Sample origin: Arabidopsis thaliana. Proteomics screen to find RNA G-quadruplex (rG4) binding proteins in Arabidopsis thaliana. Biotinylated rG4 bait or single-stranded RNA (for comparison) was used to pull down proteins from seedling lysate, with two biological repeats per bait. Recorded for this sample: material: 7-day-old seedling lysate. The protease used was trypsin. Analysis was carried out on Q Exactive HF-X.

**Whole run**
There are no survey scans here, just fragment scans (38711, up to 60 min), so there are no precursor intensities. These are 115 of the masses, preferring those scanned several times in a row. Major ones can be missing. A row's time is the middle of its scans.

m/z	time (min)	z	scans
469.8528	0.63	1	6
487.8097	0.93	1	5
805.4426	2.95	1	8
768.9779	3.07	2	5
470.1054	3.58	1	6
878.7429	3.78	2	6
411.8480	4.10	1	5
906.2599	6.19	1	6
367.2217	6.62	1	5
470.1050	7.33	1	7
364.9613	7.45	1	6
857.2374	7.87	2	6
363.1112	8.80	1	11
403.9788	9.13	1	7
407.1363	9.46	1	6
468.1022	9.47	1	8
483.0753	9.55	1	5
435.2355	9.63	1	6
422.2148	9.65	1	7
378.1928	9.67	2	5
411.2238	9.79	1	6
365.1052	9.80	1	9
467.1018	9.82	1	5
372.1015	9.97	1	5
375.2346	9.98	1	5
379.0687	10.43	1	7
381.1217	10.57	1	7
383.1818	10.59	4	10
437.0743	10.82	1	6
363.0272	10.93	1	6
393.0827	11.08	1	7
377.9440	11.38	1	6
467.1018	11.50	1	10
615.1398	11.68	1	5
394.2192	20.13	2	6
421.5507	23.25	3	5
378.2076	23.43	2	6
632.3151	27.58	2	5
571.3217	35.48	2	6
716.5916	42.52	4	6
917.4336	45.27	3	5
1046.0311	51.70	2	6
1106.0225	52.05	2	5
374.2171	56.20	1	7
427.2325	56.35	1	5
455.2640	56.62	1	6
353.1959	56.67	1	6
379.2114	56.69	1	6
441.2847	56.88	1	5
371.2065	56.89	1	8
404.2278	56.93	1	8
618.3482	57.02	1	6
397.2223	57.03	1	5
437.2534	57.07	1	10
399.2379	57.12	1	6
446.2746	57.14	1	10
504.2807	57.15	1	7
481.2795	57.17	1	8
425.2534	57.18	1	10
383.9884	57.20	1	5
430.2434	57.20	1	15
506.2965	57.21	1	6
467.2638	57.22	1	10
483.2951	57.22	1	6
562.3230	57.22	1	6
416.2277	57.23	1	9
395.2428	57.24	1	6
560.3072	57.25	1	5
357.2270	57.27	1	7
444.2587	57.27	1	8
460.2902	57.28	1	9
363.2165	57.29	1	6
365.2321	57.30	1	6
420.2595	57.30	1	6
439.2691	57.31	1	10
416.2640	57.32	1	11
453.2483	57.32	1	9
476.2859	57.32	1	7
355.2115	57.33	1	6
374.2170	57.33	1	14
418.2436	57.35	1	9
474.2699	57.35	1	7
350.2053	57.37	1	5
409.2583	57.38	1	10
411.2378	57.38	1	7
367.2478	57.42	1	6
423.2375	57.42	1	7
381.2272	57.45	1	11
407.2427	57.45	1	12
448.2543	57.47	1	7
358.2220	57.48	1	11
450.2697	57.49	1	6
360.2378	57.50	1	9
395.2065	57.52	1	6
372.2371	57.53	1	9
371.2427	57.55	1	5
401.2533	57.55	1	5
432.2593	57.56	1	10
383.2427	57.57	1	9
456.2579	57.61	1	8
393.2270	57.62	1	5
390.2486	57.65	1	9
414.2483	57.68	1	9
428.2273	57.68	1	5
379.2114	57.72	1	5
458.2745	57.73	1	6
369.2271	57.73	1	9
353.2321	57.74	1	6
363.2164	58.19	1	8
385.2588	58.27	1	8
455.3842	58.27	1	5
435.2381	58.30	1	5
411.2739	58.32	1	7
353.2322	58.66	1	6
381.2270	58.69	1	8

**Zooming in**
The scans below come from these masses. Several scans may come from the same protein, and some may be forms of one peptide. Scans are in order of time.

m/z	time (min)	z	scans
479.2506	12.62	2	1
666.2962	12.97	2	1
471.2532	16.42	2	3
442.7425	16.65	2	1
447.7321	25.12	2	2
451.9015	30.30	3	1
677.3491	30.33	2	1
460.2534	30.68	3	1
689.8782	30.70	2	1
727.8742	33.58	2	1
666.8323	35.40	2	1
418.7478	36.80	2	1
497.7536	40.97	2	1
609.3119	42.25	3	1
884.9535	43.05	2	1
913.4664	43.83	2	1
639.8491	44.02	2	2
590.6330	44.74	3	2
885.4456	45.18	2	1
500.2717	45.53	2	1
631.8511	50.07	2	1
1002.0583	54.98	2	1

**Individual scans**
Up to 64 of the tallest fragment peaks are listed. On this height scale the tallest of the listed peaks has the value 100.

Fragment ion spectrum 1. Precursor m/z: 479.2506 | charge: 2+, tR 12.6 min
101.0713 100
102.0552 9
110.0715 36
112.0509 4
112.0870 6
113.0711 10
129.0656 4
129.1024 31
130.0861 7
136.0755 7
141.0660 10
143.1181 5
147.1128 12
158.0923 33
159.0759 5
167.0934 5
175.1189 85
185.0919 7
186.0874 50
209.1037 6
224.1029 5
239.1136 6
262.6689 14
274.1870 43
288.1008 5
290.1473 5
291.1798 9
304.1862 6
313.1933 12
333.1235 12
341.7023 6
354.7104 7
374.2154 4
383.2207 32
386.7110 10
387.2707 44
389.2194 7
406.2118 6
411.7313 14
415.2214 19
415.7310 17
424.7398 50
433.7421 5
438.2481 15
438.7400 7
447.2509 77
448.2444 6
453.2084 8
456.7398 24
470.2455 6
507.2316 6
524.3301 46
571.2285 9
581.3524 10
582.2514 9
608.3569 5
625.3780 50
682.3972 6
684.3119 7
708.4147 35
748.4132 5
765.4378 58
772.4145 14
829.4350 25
Best candidate: (+57.02)-AGM(+15.99)THIVR [strong]
Interpreted peaks: 101.07 a1, 175.12 y1, 447.25 parent-CH4SO++, 765.44 y7-CH4SO, 625.38 y5, 186.09 b2, 524.33 y4, 387.27 y3, 274.19 y2, 110.07 imm. H, 708.41 y6-CH4SO, 158.09 a2, 383.22 y7-CH4SO++, 829.44 y7, 415.22 y7++, 772.41 y6, 262.67 y4++, 333.12 b3, 313.19 y5++, 386.71 y6++, 571.23 b5, 354.71 y6-CH4SO++, 684.31 b6, 239.11 internal TH, 470.25 parent-H2O++, 304.19 y5-H2O++, 406.21 y7-H2O++, 507.23 b5-CH4SO, 112.09 imm. R-NH3, 608.36 y5-NH3, 129.07 b1

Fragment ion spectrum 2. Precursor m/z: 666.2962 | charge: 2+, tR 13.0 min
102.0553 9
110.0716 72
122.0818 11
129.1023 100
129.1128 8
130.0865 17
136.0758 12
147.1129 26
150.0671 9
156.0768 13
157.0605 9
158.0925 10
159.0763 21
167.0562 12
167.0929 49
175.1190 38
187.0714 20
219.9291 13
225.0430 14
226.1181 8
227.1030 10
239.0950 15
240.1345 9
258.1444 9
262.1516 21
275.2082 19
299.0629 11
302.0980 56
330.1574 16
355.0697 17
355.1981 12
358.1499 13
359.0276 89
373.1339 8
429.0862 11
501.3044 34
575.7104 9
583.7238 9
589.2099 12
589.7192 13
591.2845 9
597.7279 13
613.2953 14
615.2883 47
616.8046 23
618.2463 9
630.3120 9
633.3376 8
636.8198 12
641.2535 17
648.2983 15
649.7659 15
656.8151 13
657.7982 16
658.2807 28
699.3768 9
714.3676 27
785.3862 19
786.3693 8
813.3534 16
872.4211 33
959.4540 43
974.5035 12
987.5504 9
Best candidate: ADDASSAVSHESR [very strong]
Interpreted peaks: 110.07 imm. H, 302.10 b3, 615.29 y5, 959.45 y9, 175.12 y1, 872.42 y8, 262.15 y2, 159.08 a2, 187.07 b2, 785.39 y7, 158.09 y1-NH3, 240.13 internal SAV-H2O, 258.14 internal SAV, 102.06 imm. E, 129.11 imm. R, 373.13 b4

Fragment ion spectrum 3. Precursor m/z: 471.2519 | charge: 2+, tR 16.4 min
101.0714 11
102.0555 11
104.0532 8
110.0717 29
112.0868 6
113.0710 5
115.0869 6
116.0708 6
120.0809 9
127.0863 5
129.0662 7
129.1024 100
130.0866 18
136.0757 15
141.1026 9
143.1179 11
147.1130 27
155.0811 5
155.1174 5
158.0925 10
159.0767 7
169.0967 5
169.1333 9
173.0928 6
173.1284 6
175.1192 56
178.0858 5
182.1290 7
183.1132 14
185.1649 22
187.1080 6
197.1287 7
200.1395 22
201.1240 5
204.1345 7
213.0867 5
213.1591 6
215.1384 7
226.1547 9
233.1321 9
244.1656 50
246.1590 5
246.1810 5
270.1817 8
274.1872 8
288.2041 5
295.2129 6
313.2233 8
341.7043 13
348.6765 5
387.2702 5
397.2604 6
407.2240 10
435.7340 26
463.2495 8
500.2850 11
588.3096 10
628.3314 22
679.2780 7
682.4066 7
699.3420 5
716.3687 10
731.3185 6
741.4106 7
Relative to scan 1, the neutral mass is about 16.00 Da lighter. Shared peaks include scan 1's y1, y2 and y3. Shifted by that mass, divided by the ion's charge: scan 1's y7++ to 407.22 (y6++ here).
Best candidate: AGMTH(+57.02)IVR [moderate]
Interpreted peaks: 175.12 y1, 110.07 imm. H, 435.73 y7++, 341.70 y5++, 101.07 a2, 158.09 y1-NH3, 407.22 y6++, 104.05 imm. M, 274.19 y2, 682.41 y5, 129.07 b2, 112.09 imm. R-NH3, 387.27 y3

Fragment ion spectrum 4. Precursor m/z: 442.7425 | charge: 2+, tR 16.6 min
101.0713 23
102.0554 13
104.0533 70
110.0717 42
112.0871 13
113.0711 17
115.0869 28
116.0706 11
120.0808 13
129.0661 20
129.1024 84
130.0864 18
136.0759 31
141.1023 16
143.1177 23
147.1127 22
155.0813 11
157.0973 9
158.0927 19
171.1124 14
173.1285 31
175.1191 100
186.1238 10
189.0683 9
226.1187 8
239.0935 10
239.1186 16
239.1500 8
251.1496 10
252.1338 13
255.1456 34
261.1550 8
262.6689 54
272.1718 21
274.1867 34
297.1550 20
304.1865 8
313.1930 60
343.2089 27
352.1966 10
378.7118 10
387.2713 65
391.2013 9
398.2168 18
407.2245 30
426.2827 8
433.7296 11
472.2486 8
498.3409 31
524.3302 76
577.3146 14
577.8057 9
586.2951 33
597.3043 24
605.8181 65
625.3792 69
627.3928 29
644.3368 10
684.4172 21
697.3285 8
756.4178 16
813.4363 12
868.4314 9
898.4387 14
Relative to scan 1, the neutral mass is about 73.02 Da lighter. Recurring here: scan 1's y1, y2, y3, y4, y4++, y5 and y5++. Shifted by that mass, divided by the ion's charge: that scan's y7 to 756.42 (y6 here), y7++ to 378.71 (y6++ here).
Best candidate: AGMTHIVR [very strong]
Interpreted peaks: 175.12 y1, 524.33 y4, 104.05 imm. M, 625.38 y5, 387.27 y3, 313.19 y5++, 262.67 y4++, 110.07 imm. H, 274.19 y2, 407.22 y7++, 101.07 a2, 129.07 b2, 158.09 y1-NH3, 398.22 y7-H2O++, 756.42 y6, 112.09 imm. R-NH3, 813.44 y7, 251.15 internal HI, 378.71 y6++, 352.20 internal THI, 189.07 internal GM, 304.19 y5-H2O++
Probable second peptide in the scan: LGVRPSQGGEAPR, 3+, precursor 441.91. Ions: 171.11 b2, 272.17 y2, 343.21 y3, 426.28 b4, 472.25 y4, 586.30 y6, 898.44 y9

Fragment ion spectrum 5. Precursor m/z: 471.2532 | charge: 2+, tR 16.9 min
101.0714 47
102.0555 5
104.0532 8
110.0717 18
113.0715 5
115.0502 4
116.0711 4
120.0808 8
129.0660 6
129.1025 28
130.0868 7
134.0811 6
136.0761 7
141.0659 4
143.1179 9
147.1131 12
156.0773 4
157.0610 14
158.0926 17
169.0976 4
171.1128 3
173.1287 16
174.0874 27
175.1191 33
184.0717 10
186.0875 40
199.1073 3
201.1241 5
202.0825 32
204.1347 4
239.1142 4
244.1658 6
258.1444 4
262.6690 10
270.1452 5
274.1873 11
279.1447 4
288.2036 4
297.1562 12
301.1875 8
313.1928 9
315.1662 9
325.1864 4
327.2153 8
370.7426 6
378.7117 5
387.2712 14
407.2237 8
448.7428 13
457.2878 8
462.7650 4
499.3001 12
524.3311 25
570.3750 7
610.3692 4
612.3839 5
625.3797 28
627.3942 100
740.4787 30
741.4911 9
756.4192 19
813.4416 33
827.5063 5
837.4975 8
Relative to scan 4, this peptide measures about 57.02 Da heavier. Shared peaks include that scan's y4, y4++, y5, y5++, y6, y6++, y7 and y7++. Moved by the same mass: scan 4's b2 to 186.09.
Best candidate: (+57.02)-AGMTHIVR [strong]
Interpreted peaks: 101.07 a1, 186.09 b2, 813.44 y7, 175.12 y1, 625.38 y5, 524.33 y4, 756.42 y6, 110.07 imm. H, 158.09 a2, 387.27 y3, 274.19 y2, 262.67 y4++, 313.19 y5++, 104.05 imm. M, 407.22 y7++, 129.07 b1, 378.71 y6++

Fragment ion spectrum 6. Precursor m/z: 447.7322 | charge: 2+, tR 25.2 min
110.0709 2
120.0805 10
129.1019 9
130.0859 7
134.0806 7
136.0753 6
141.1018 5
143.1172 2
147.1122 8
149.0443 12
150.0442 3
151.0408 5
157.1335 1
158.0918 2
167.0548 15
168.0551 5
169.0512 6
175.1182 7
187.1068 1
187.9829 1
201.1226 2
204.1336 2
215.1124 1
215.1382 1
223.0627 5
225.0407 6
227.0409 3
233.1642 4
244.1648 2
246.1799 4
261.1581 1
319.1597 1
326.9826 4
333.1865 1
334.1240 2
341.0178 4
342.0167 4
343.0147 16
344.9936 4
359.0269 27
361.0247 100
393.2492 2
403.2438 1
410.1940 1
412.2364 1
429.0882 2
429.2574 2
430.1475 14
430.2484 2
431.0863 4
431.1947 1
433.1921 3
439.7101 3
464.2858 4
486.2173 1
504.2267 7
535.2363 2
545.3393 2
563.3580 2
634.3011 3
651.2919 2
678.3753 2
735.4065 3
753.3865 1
Best candidate: LFVSEDGK [strong]
Interpreted peaks: 120.08 imm. F, 129.10 y1-H2O, 147.11 y1, 130.09 y1-NH3, 233.16 a2, 634.30 y6, 535.24 y5, 204.13 y2, 261.16 b2, 319.16 y3, 187.11 y2-NH3

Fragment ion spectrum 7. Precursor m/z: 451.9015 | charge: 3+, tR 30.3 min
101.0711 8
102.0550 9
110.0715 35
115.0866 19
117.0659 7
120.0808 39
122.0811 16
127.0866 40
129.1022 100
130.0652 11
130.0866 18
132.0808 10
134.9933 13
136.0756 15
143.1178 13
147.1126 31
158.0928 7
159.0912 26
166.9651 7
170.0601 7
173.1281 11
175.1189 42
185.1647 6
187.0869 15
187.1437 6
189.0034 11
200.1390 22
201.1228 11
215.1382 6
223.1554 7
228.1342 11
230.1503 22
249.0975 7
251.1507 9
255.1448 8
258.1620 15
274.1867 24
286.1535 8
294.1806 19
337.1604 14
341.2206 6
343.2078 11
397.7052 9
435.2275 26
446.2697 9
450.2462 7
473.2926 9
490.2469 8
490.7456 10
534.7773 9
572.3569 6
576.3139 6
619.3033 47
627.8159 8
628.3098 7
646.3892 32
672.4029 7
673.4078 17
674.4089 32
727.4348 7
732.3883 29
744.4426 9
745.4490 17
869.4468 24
Best candidate: VWAQHLSEEVR [very strong]
Interpreted peaks: 619.30 y5, 175.12 y1, 110.07 imm. H, 732.39 y6, 435.23 y7++, 159.09 imm. W, 274.19 y2, 869.45 y7, 258.16 a2, 337.16 internal AQH, 490.75 y8-NH3++, 534.78 y9++, 102.06 imm. E, 286.15 b2, 627.82 y10++, 490.25 y8-H2O++, 101.07 imm. Q, 450.25 internal AQHL, 158.09 y1-NH3

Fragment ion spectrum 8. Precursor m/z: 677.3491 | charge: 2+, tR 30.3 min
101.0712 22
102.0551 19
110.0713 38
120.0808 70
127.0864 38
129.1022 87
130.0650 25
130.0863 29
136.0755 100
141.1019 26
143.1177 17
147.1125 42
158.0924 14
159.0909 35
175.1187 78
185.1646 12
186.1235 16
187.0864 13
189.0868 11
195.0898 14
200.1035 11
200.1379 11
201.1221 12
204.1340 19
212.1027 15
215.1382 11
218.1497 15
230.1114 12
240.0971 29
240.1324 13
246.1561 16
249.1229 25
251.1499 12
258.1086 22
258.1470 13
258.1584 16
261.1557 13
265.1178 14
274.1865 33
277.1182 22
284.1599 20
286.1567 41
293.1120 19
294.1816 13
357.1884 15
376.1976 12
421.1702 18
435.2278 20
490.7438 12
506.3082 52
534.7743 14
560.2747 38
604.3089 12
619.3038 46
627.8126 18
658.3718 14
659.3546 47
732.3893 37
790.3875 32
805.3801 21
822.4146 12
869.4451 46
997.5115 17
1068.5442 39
The same neutral mass as scan 7, at another charge and at about the same time. The peaks in common include scan 7's y1, y2, y5, y6, y7, y7++, y9++ and y10++.
Best candidate: VWAQHLSEEVR [very strong]
Interpreted peaks: 175.12 y1, 619.30 y5, 869.45 y7, 286.16 b2, 1068.54 y9, 110.07 imm. H, 732.39 y6, 159.09 imm. W, 274.19 y2, 101.07 imm. Q, 435.23 y7++, 102.06 imm. E, 627.81 y10++, 997.51 y8, 258.16 a2, 357.19 b3, 158.09 y1-NH3, 534.77 y9++, 822.41 b7, 490.74 y8-NH3++

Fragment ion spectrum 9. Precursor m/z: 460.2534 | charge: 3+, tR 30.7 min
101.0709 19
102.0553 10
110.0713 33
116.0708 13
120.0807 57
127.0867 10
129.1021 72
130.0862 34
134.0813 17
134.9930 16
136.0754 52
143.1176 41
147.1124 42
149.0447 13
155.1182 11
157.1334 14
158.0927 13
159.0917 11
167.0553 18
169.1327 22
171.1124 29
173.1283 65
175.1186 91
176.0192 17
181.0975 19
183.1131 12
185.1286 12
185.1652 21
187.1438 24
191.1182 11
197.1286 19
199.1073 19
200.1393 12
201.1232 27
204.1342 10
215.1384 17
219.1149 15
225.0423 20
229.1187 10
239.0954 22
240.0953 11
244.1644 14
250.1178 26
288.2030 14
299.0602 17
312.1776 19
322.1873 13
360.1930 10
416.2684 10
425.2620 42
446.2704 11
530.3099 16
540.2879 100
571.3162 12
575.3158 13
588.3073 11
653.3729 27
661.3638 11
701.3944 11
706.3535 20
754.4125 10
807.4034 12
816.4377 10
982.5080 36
Best candidate: VPTVGGNTLDLHR [very strong]
Interpreted peaks: 540.29 y4, 175.12 y1, 425.26 y3, 982.51 y9, 110.07 imm. H, 653.37 y5, 169.13 a2, 312.18 y2, 197.13 b2, 158.09 y1-NH3

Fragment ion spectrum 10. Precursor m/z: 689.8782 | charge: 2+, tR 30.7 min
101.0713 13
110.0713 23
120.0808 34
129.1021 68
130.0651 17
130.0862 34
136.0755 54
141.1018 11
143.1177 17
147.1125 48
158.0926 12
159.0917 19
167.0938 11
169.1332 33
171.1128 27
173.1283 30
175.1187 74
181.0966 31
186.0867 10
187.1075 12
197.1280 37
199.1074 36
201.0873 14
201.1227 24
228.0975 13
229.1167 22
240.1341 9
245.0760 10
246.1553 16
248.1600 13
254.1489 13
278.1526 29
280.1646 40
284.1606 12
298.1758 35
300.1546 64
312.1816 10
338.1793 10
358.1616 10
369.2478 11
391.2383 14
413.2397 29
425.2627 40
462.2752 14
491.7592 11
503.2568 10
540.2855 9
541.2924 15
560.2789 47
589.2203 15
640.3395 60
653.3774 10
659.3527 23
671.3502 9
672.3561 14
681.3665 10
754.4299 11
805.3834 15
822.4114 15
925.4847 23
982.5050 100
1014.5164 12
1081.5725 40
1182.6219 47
The same neutral mass as scan 9, at another charge and at about the same time. The peaks in common include scan 9's b2, y1, y2, y3, y4, y5 and y9.
Best candidate: VPTVGGNTLDLHR [very strong]
Interpreted peaks: 982.51 y9, 175.12 y1, 640.34 y12++, 1182.62 y11, 280.16 b3-H2O, 1081.57 y10, 425.26 y3, 197.13 b2, 199.11 internal PT, 298.18 b3, 169.13 a2, 181.10 internal PT-H2O, 173.13 internal TV-CO, 171.11 internal PT-CO, 201.12 internal TV, 110.07 imm. H, 925.48 y8, 229.12 internal LD, 541.29 y10++, 158.09 y1-NH3, 754.43 y6, 491.76 y9++, 653.38 y5, 681.37 parent-NH3++, 312.18 y2, 540.29 y4

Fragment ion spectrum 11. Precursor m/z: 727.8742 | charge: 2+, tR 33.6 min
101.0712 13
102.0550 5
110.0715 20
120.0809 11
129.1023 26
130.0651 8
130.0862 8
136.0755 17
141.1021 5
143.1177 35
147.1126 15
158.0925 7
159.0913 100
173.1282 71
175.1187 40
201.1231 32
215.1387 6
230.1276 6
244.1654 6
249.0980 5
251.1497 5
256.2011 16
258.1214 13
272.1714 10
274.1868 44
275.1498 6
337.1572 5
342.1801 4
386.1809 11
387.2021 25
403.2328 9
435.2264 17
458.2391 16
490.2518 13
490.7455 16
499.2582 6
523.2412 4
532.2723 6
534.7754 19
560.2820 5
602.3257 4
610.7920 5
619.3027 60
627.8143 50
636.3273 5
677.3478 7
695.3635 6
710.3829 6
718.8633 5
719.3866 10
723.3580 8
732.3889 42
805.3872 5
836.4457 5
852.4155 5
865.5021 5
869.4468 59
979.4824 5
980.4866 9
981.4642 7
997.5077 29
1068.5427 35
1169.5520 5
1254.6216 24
Compared with scan 8, the neutral mass is about 101.05 Da heavier. Shared peaks include scan 8's y5, y6, y7, y7++, y8, y9, y9++ and y10++. Moved by the same mass: scan 8's b2 to 387.20 (b3 here), b3 to 458.24 (b4 here).
Best candidate: TVWAQHLSEEVR [very strong]
Interpreted peaks: 159.09 imm. W, 173.13 a2, 619.30 y5, 869.45 y7, 627.81 y10++, 274.19 y2, 732.39 y6, 175.12 y1, 1068.54 y9, 201.12 b2, 997.51 y8, 387.20 b3, 1254.62 y10, 110.07 imm. H, 534.78 y9++, 435.23 y7++, 458.24 b4, 490.75 y8-NH3++, 258.12 internal WA, 101.07 imm. Q, 490.25 y8-H2O++, 386.18 internal WAQ, 403.23 y3, 980.49 y8-NH3, 723.36 b6, 158.09 y1-NH3, 677.35 y11++, 695.36 a6, 230.13 internal WA-CO, 532.27 y4, 499.26 y8++, 102.06 imm. E, 251.15 internal HL, 836.45 b7, 852.42 y7-NH3, 718.86 parent-H2O++, 523.24 internal WAQH

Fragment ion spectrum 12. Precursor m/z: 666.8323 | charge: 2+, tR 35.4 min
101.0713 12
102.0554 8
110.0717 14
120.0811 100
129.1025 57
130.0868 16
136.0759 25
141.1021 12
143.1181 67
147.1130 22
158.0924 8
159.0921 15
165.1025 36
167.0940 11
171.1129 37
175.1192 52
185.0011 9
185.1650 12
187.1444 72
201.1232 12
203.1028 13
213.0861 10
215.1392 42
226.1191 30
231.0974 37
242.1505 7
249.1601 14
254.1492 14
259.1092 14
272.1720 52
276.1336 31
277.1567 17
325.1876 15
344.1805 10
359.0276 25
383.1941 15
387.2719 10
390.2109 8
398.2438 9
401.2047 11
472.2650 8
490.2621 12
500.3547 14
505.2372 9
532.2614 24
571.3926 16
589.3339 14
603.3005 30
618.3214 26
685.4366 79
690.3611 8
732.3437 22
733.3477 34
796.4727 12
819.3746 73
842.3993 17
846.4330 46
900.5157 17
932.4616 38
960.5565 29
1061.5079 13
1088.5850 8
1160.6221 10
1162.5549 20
Best candidate: AVTELSEAGNWR [very strong]
Interpreted peaks: 819.37 y7, 143.12 a2, 175.12 y1, 932.46 y8, 171.11 b2, 603.30 y5, 532.26 y4, 732.34 y6, 1162.55 y10, 383.19 b4-H2O, 159.09 imm. W, 254.15 b3-H2O, 1061.51 y9, 401.20 b4, 344.18 internal TEL, 158.09 y1-NH3, 102.06 imm. E

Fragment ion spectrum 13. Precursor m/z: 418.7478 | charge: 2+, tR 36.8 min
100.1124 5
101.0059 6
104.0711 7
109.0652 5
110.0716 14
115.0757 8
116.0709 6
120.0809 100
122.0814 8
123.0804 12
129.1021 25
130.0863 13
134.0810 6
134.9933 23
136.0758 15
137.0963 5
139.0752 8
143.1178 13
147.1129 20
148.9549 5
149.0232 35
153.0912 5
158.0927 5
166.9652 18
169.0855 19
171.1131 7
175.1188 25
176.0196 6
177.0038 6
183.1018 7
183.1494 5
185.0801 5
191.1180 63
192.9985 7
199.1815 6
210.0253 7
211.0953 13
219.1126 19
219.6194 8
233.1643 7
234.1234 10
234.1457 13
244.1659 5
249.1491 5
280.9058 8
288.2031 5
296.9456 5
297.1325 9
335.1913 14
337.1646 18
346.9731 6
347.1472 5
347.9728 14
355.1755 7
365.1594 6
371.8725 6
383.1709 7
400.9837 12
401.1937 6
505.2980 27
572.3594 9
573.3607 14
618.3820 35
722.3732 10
Best candidate: AFLGLTSK [very strong]
Interpreted peaks: 120.08 imm. F, 191.12 a2, 618.38 y6, 505.30 y5, 129.10 y1-H2O, 147.11 y1, 219.11 b2, 335.19 y3, 234.15 y2, 130.09 y1-NH3

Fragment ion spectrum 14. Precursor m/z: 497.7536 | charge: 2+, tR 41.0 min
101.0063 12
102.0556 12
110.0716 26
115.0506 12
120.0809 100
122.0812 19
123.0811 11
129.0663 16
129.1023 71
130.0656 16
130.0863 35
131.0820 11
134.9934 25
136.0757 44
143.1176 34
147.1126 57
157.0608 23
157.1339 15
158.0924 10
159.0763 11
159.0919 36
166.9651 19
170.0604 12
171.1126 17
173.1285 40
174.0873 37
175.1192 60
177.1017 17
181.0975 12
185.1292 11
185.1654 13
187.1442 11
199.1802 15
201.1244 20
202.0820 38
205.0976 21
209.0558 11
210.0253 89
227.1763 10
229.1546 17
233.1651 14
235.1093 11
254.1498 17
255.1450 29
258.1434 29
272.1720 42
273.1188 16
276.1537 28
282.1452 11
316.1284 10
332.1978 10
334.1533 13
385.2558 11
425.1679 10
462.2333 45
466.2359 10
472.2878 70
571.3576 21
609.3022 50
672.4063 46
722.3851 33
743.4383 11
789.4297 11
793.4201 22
Best candidate: NSALFWEK [very strong]
Interpreted peaks: 120.08 imm. F, 129.10 y1-H2O, 147.11 y1, 609.30 y4, 462.23 y3, 202.08 b2, 174.09 a2, 159.09 imm. W, 130.09 y1-NH3, 722.39 y5, 258.14 y2-H2O, 276.15 y2, 793.42 y6, 273.12 b3, 102.06 imm. E, 332.20 internal ALF

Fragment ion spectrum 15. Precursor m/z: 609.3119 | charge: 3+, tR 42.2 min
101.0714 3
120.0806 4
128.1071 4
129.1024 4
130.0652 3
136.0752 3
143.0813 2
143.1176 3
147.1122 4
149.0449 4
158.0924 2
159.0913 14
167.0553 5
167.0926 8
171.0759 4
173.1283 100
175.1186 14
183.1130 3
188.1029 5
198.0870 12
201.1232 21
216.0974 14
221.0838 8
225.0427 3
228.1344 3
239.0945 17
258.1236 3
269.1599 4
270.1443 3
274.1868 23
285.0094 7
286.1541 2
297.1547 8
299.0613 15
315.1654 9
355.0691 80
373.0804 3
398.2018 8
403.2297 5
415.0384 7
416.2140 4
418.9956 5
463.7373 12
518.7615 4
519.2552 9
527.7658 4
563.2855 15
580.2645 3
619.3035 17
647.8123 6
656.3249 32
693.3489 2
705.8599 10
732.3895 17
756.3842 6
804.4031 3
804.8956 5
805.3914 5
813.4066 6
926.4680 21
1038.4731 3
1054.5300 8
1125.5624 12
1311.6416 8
Relative to scan 11, this peptide measures about 371.18 Da heavier. The peaks in common include that scan's y1, y2, y3, y5 and y6. Shifted by that mass, divided by the ion's charge: scan 11's y10++ to 813.41 (y13++ here).
Best candidate: SLNTVWAQH(+57.02)LSEEVR [strong]
Interpreted peaks: 173.13 a2, 656.32 y10++, 274.19 y2, 201.12 b2, 926.47 y7, 732.39 y6, 619.30 y5, 563.29 y9++, 175.12 y1, 216.10 internal NT, 159.09 imm. W, 1125.56 y9, 198.09 internal NT-H2O, 463.74 y7++, 705.86 y11++, 315.17 b3, 519.26 y8-NH3++, 297.15 b3-H2O, 1054.53 y8, 1311.64 y10, 398.20 b4-H2O, 647.81 y10-NH3++, 756.38 y12++, 813.41 y13++, 805.39 y13-NH3++ isotope, 188.10 internal NT-CO, 403.23 y3, 804.90 y13-NH3++, 518.76 y8-H2O++, 416.21 b4, 527.77 y8++, 101.07 imm. Q, 258.12 y4-NH3++, 580.26 internal WAQH(+57.02), 804.40 y13-H2O++, 228.13 internal LN, 183.11 b2-H2O, 158.09 y1-NH3, 286.15 internal VW

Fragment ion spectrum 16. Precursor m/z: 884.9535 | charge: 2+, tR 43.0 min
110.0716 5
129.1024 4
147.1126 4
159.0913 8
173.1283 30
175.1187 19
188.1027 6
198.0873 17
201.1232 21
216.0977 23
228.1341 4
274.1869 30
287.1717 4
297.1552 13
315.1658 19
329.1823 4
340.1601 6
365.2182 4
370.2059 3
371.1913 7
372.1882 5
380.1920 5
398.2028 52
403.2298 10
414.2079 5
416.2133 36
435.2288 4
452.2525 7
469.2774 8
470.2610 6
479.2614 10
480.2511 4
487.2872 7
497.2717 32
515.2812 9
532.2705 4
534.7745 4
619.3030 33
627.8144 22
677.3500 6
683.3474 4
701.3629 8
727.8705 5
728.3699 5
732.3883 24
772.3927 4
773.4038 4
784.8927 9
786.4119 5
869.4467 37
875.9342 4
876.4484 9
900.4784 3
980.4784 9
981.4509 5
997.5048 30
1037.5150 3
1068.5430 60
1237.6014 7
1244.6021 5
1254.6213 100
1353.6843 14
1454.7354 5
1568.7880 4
Relative to scan 15, this peptide measures about 57.02 Da lighter. The peaks in common include scan 15's b2, b3, b4, y1, y2, y3, y5 and y6. Shifted by that mass, divided by the ion's charge: scan 15's y7 to 869.45, y7++ to 435.23, y8 to 997.50, y9 to 1068.54, y9++ to 534.77.
Best candidate: SLNTVWAQHLSEEVR [very strong]
Interpreted peaks: 1254.62 y10, 1068.54 y9, 398.20 b4-H2O, 869.45 y7, 416.21 b4, 619.30 y5, 497.27 b5-H2O, 274.19 y2, 173.13 a2, 997.50 y8, 732.39 y6, 216.10 internal NT, 627.81 y10++, 201.12 b2, 315.17 b3, 175.12 y1, 198.09 internal NT-H2O, 1353.68 y11, 297.16 b3-H2O, 403.23 y3, 515.28 b5, 980.48 y8-NH3, 784.89 y13++, 159.09 imm. W, 701.36 b6, 487.29 a5, 1237.60 y10-NH3, 188.10 internal NT-CO, 677.35 y11++, 728.37 y12++ isotope, 1454.74 y12, 727.87 y12++, 110.07 imm. H, 683.35 b6-H2O, 534.77 y9++, 772.39 b7, 287.17 a3, 329.18 internal LNT, 532.27 y4, 228.13 internal LN, 435.23 y7++, 1568.79 y13, 1037.52 b9

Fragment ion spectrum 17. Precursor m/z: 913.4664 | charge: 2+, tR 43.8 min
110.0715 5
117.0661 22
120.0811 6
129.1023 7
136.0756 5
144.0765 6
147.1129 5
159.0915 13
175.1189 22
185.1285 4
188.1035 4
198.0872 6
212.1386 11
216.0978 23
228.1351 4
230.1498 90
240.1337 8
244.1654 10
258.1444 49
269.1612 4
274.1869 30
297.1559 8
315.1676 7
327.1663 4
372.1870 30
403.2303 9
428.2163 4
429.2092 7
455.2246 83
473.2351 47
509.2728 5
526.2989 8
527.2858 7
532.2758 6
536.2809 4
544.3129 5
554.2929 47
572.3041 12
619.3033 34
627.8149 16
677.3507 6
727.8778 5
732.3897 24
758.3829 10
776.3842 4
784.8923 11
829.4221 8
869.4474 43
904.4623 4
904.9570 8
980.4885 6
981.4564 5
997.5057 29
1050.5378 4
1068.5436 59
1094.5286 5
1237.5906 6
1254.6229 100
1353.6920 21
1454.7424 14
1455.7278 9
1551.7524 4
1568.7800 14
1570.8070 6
Same neutral mass as scan 15, at another charge, but 2 min later. A modification may sit on another residue here, which would move the fragments between the two sites. Shared peaks include that scan's y1, y2, y3, y5 and y6.
Best candidate: (+57.02)-SLNTVWAQHLSEEVR [moderate]
Interpreted peaks: 1254.62 y10, 230.15 a2, 455.22 b4-H2O, 1068.54 y9, 258.14 b2, 473.24 b4, 554.29 b5-H2O, 869.45 y7, 619.30 y5, 372.19 b3, 274.19 y2, 997.51 y8, 732.39 y6, 216.10 internal NT, 117.07 a1, 175.12 y1, 1353.69 y11, 627.81 y10++, 1568.78 y13, 1454.74 y12, 159.09 imm. W, 572.30 b5, 784.89 y13++, 758.38 b6, 403.23 y3, 829.42 b7, 240.13 b2-H2O, 904.96 parent-NH3++, 297.16 internal NTV-H2O, 315.17 internal NTV, 198.09 internal NT-H2O, 980.49 y8-NH3, 532.28 y4, 677.35 y11++, 1237.59 y10-NH3, 544.31 a5, 727.88 y12++, 110.07 imm. H, 1094.53 b9, 228.14 internal LN, 188.10 internal NT-CO, 1551.75 y13-NH3, 1050.54 y9-H2O, 904.46 parent-H2O++, 776.38 y13-NH3++

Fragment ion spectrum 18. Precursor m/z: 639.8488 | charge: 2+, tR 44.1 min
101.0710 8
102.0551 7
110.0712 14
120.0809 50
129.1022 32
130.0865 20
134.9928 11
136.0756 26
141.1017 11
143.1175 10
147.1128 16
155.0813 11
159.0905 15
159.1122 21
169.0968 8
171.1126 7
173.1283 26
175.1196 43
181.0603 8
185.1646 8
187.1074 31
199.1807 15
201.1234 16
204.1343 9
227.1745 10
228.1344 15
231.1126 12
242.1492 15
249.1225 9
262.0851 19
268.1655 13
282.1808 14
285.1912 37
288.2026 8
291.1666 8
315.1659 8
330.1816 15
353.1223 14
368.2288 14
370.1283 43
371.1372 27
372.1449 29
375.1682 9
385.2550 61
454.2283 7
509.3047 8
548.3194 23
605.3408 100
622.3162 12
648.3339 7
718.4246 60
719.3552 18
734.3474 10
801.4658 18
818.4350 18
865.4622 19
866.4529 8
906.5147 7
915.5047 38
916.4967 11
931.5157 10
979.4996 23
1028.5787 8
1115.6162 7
Best candidate: VSLNM(+15.99)LGYPLR [very strong]
Interpreted peaks: 605.34 y5, 385.26 y3, 718.42 y6, 175.12 y1, 915.50 y8-CH4SO, 187.11 b2, 136.08 imm. Y, 979.50 y8, 548.32 y4, 159.11 a2, 865.46 y7, 801.47 y7-CH4SO, 368.23 y3-NH3, 282.18 b3-H2O, 375.17 internal LNM(+15.99), 288.20 y2, 169.10 b2-H2O, 315.17 internal SLN, 1115.62 y10-CH4SO

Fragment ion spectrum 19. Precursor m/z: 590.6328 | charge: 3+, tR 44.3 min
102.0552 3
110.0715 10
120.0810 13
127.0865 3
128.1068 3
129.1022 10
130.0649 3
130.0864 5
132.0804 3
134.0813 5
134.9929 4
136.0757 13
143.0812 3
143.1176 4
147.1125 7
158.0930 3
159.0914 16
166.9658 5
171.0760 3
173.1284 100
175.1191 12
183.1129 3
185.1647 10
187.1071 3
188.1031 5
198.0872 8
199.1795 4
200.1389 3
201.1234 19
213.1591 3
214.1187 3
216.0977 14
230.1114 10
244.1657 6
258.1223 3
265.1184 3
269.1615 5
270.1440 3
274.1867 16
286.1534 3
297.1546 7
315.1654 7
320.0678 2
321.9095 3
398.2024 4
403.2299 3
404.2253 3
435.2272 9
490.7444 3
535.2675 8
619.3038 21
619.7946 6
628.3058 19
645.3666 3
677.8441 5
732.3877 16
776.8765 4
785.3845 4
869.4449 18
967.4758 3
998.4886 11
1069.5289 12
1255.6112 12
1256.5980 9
Relative to scan 16, this peptide measures about 0.98 Da heavier. Shared peaks include scan 16's b3, y1, y2, y3, y5, y6, y7 and y7++. Shifted by that mass, divided by the ion's charge: that scan's y8 to 998.49, y9 to 1069.53, y9++ to 535.27, y10 to 1255.61, y10++ to 628.31.
Best candidate: SLNTVWAQ(+0.98)HLSEEVR [very strong]
Interpreted peaks: 173.13 a2, 619.30 y5, 628.31 y10++, 201.12 b2, 869.44 y7, 732.39 y6, 159.09 imm. W, 274.19 y2, 216.10 internal NT, 175.12 y1, 1255.61 y10, 1069.53 y9, 998.49 y8, 110.07 imm. H, 435.23 y7++, 198.09 internal NT-H2O, 535.27 y9++, 297.15 b3-H2O, 315.17 b3, 619.79 y10-NH3++, 188.10 internal NT-CO, 677.84 y11++, 398.20 b4-H2O, 785.38 y13++, 776.88 y13-NH3++, 403.23 y3, 102.06 imm. E, 158.09 y1-NH3, 286.15 internal VW, 490.74 y8-H2O++, 183.11 b2-H2O, 258.12 internal WA

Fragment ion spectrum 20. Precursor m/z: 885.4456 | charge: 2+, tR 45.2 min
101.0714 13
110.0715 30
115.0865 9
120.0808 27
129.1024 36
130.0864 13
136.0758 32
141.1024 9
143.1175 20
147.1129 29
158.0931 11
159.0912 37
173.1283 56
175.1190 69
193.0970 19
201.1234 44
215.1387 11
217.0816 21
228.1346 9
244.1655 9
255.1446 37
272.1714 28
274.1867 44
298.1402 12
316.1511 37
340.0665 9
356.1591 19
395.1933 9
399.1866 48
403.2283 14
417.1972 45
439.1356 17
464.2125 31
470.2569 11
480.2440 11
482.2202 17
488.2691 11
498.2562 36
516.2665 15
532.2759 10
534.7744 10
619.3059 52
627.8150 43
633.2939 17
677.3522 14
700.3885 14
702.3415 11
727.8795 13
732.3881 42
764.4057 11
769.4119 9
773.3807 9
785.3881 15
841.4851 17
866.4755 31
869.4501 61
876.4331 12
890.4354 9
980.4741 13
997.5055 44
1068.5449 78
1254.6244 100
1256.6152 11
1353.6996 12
The same neutral mass as scan 19, in a different charge state. A modification may sit on another residue here, which would move the fragments between the two sites. The peaks in common include that scan's b2, y1, y2, y3, y5, y6, y7 and y13++.
Best candidate: SLN(+0.98)TVWAQHLSEEVR [very strong]
Interpreted peaks: 1254.62 y10, 1068.54 y9, 175.12 y1, 869.45 y7, 173.13 a2, 619.31 y5, 399.19 b4-H2O, 417.20 b4, 201.12 b2, 274.19 y2, 997.51 y8, 627.82 y10++, 732.39 y6, 316.15 b3, 159.09 imm. W, 498.26 b5-H2O, 110.07 imm. H, 217.08 internal N(+0.98)T, 516.27 b5, 785.39 y13++, 403.23 y3, 677.35 y11++, 980.47 y8-NH3, 101.07 imm. Q, 727.88 y12++, 298.14 b3-H2O, 1353.70 y11, 876.43 parent-H2O++, 158.09 y1-NH3, 488.27 a5, 702.34 b6, 532.28 y4, 534.77 y9++, 773.38 b7

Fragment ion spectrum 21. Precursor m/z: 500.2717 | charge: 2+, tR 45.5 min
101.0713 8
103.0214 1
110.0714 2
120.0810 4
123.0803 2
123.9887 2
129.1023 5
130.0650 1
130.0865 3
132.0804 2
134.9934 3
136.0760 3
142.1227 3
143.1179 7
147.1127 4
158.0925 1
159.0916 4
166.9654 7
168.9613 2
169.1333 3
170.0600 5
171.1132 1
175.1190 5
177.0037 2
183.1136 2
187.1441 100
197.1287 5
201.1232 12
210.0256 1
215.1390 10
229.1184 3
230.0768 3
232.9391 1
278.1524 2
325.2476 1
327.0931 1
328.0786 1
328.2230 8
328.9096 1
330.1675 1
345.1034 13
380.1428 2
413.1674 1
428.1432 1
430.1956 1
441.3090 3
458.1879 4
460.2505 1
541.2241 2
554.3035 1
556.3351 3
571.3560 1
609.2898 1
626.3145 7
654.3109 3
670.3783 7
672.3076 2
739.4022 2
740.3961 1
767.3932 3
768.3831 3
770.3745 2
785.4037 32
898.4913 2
Best candidate: TIDNDIPVI [very strong]
Interpreted peaks: 187.14 a2, 785.40 y7, 345.10 internal DND, 201.12 internal ID-CO, 215.14 b2, 328.22 y3, 670.38 y6, 197.13 b2-H2O, 458.19 internal IDND, 441.31 y4, 229.12 internal ID, 654.31 b6-H2O, 556.34 y5, 768.38 y7-NH3, 767.39 y7-H2O, 230.08 internal DN, 541.22 b5-H2O, 898.49 y8, 330.17 b3

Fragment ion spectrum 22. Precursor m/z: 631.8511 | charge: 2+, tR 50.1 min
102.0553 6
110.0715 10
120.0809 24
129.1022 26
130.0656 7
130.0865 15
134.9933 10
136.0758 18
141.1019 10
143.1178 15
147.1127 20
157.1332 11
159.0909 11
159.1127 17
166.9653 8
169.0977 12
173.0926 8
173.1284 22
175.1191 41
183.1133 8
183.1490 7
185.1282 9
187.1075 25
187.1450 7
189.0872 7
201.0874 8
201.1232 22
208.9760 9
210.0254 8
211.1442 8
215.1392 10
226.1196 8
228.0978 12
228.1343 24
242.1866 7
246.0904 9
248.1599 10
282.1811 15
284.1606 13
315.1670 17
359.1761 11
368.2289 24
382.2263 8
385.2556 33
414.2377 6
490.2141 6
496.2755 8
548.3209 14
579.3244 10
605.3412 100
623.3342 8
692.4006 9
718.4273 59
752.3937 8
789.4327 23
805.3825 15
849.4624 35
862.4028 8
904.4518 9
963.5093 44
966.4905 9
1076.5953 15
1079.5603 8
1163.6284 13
Against scan 18, the neutral mass is about 16.00 Da lighter. Recurring here: that scan's b2, y1, y3, y4, y5 and y6. Moved by the same mass: that scan's y7 to 849.46, y8 to 963.51.
Best candidate: VSLNMLGYPLR [very strong]
Interpreted peaks: 605.34 y5, 718.43 y6, 963.51 y8, 175.12 y1, 849.46 y7, 385.26 y3, 187.11 b2, 368.23 y3-NH3, 228.13 internal LN, 201.12 internal SL, 173.13 internal SL-CO, 136.08 imm. Y, 159.11 a2, 315.17 internal SLN, 282.18 b3-H2O, 1076.60 y9, 548.32 y4, 1163.63 y10, 169.10 b2-H2O, 359.18 internal LNM, 246.09 internal NM, 211.14 internal PL, 623.33 parent-NH3++, 183.11 internal SL-H2O, 183.15 internal PL-CO, 414.24 b4

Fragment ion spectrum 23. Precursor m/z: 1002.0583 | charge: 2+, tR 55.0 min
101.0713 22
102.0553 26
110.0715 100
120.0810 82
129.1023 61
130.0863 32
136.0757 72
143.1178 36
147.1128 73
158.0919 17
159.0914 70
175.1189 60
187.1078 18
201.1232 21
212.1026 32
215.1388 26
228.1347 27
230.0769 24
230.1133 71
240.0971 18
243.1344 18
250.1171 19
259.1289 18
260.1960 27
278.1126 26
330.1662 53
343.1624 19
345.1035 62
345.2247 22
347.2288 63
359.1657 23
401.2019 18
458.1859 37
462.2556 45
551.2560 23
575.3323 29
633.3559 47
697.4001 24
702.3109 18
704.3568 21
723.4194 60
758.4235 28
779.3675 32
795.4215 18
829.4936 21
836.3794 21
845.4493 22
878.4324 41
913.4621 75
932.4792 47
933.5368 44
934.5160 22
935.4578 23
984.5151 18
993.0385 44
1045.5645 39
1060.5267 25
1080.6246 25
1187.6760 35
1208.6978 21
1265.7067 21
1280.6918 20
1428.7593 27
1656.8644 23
Best candidate: RPINLEPIFQGYIDSLK [strong]
Interpreted peaks: 120.08 imm. F, 147.11 y1, 136.08 imm. Y, 347.23 y3, 129.10 y1-H2O, 723.42 b6, 633.36 b11++, 462.26 y4, 993.04 parent-H2O++, 933.54 b8, 130.09 y1-NH3, 575.33 y5, 1428.76 b12, 260.20 y2, 102.06 imm. E, 1080.62 b9, 1656.86 b14, 101.07 imm. Q, 1265.71 b11, 1208.70 b10, 1280.69 y11, 795.42 y7

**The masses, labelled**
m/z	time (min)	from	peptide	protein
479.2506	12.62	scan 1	(+57.02)-AGM(+15.99)THIVR	ARP1 (or a close relative)
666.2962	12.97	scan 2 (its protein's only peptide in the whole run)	ADDASSAVSHESR	Transmembrane protein (A0A5S9XYB9) (rests on one peptide)
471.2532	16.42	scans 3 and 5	(+57.02)-AGMTHIVR	ARP1 (or a close relative)
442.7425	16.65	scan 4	AGMTHIVR	ARP1 (or a close relative)
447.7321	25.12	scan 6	LFVSEDGK	LARP6B
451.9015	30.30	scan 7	VWAQHLSEEVR	ARP1
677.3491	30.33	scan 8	VWAQHLSEEVR	ARP1
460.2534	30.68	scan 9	VPTVGGNTLDLHR	HMGB10
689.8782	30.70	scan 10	VPTVGGNTLDLHR	HMGB10
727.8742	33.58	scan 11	TVWAQHLSEEVR	ARP1
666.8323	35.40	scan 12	AVTELSEAGNWR	LARP6B
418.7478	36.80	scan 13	AFLGLTSK	HMGB10
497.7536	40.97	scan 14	NSALFWEK	HMGB10
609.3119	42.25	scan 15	SLNTVWAQH(+57.02)LSEEVR	ARP1
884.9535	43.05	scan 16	SLNTVWAQHLSEEVR	ARP1
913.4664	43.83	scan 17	(+57.02)-SLNTVWAQHLSEEVR (uncertain)	ARP1, if the peptide is right
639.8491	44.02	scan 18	VSLNM(+15.99)LGYPLR	ZFN1
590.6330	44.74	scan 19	SLNTVWAQ(+0.98)HLSEEVR	ARP1
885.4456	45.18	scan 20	SLN(+0.98)TVWAQHLSEEVR	ARP1
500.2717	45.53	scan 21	TIDNDIPVI	PFK3 (or a close relative)
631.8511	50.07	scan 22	VSLNMLGYPLR	ZFN1
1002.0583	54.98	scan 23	RPINLEPIFQGYIDSLK	-

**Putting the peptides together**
- Scans 1, 4, 5, 7, 8, 11, 15, 16, 19 and 20: 4 peptides of Large ribosomal subunit protein uL3z (ARP1, P17094). These scans cover residues 51-58 and 101-115 of its 389 residues. 1 of the peptides could also come from a close relative. Scans 3 and 17 may belong here too.
- Scans 6 and 12: 2 peptides of La-related protein 6B (LARP6B, O80567). These scans cover residues 259-266 and 360-371 of its 545 residues.
- Scans 9, 10, 13 and 14: 3 peptides of High mobility group B protein 10 (HMGB10, Q9LTT3). These scans cover residues 42-49, 52-59 and 63-75 of its 319 residues.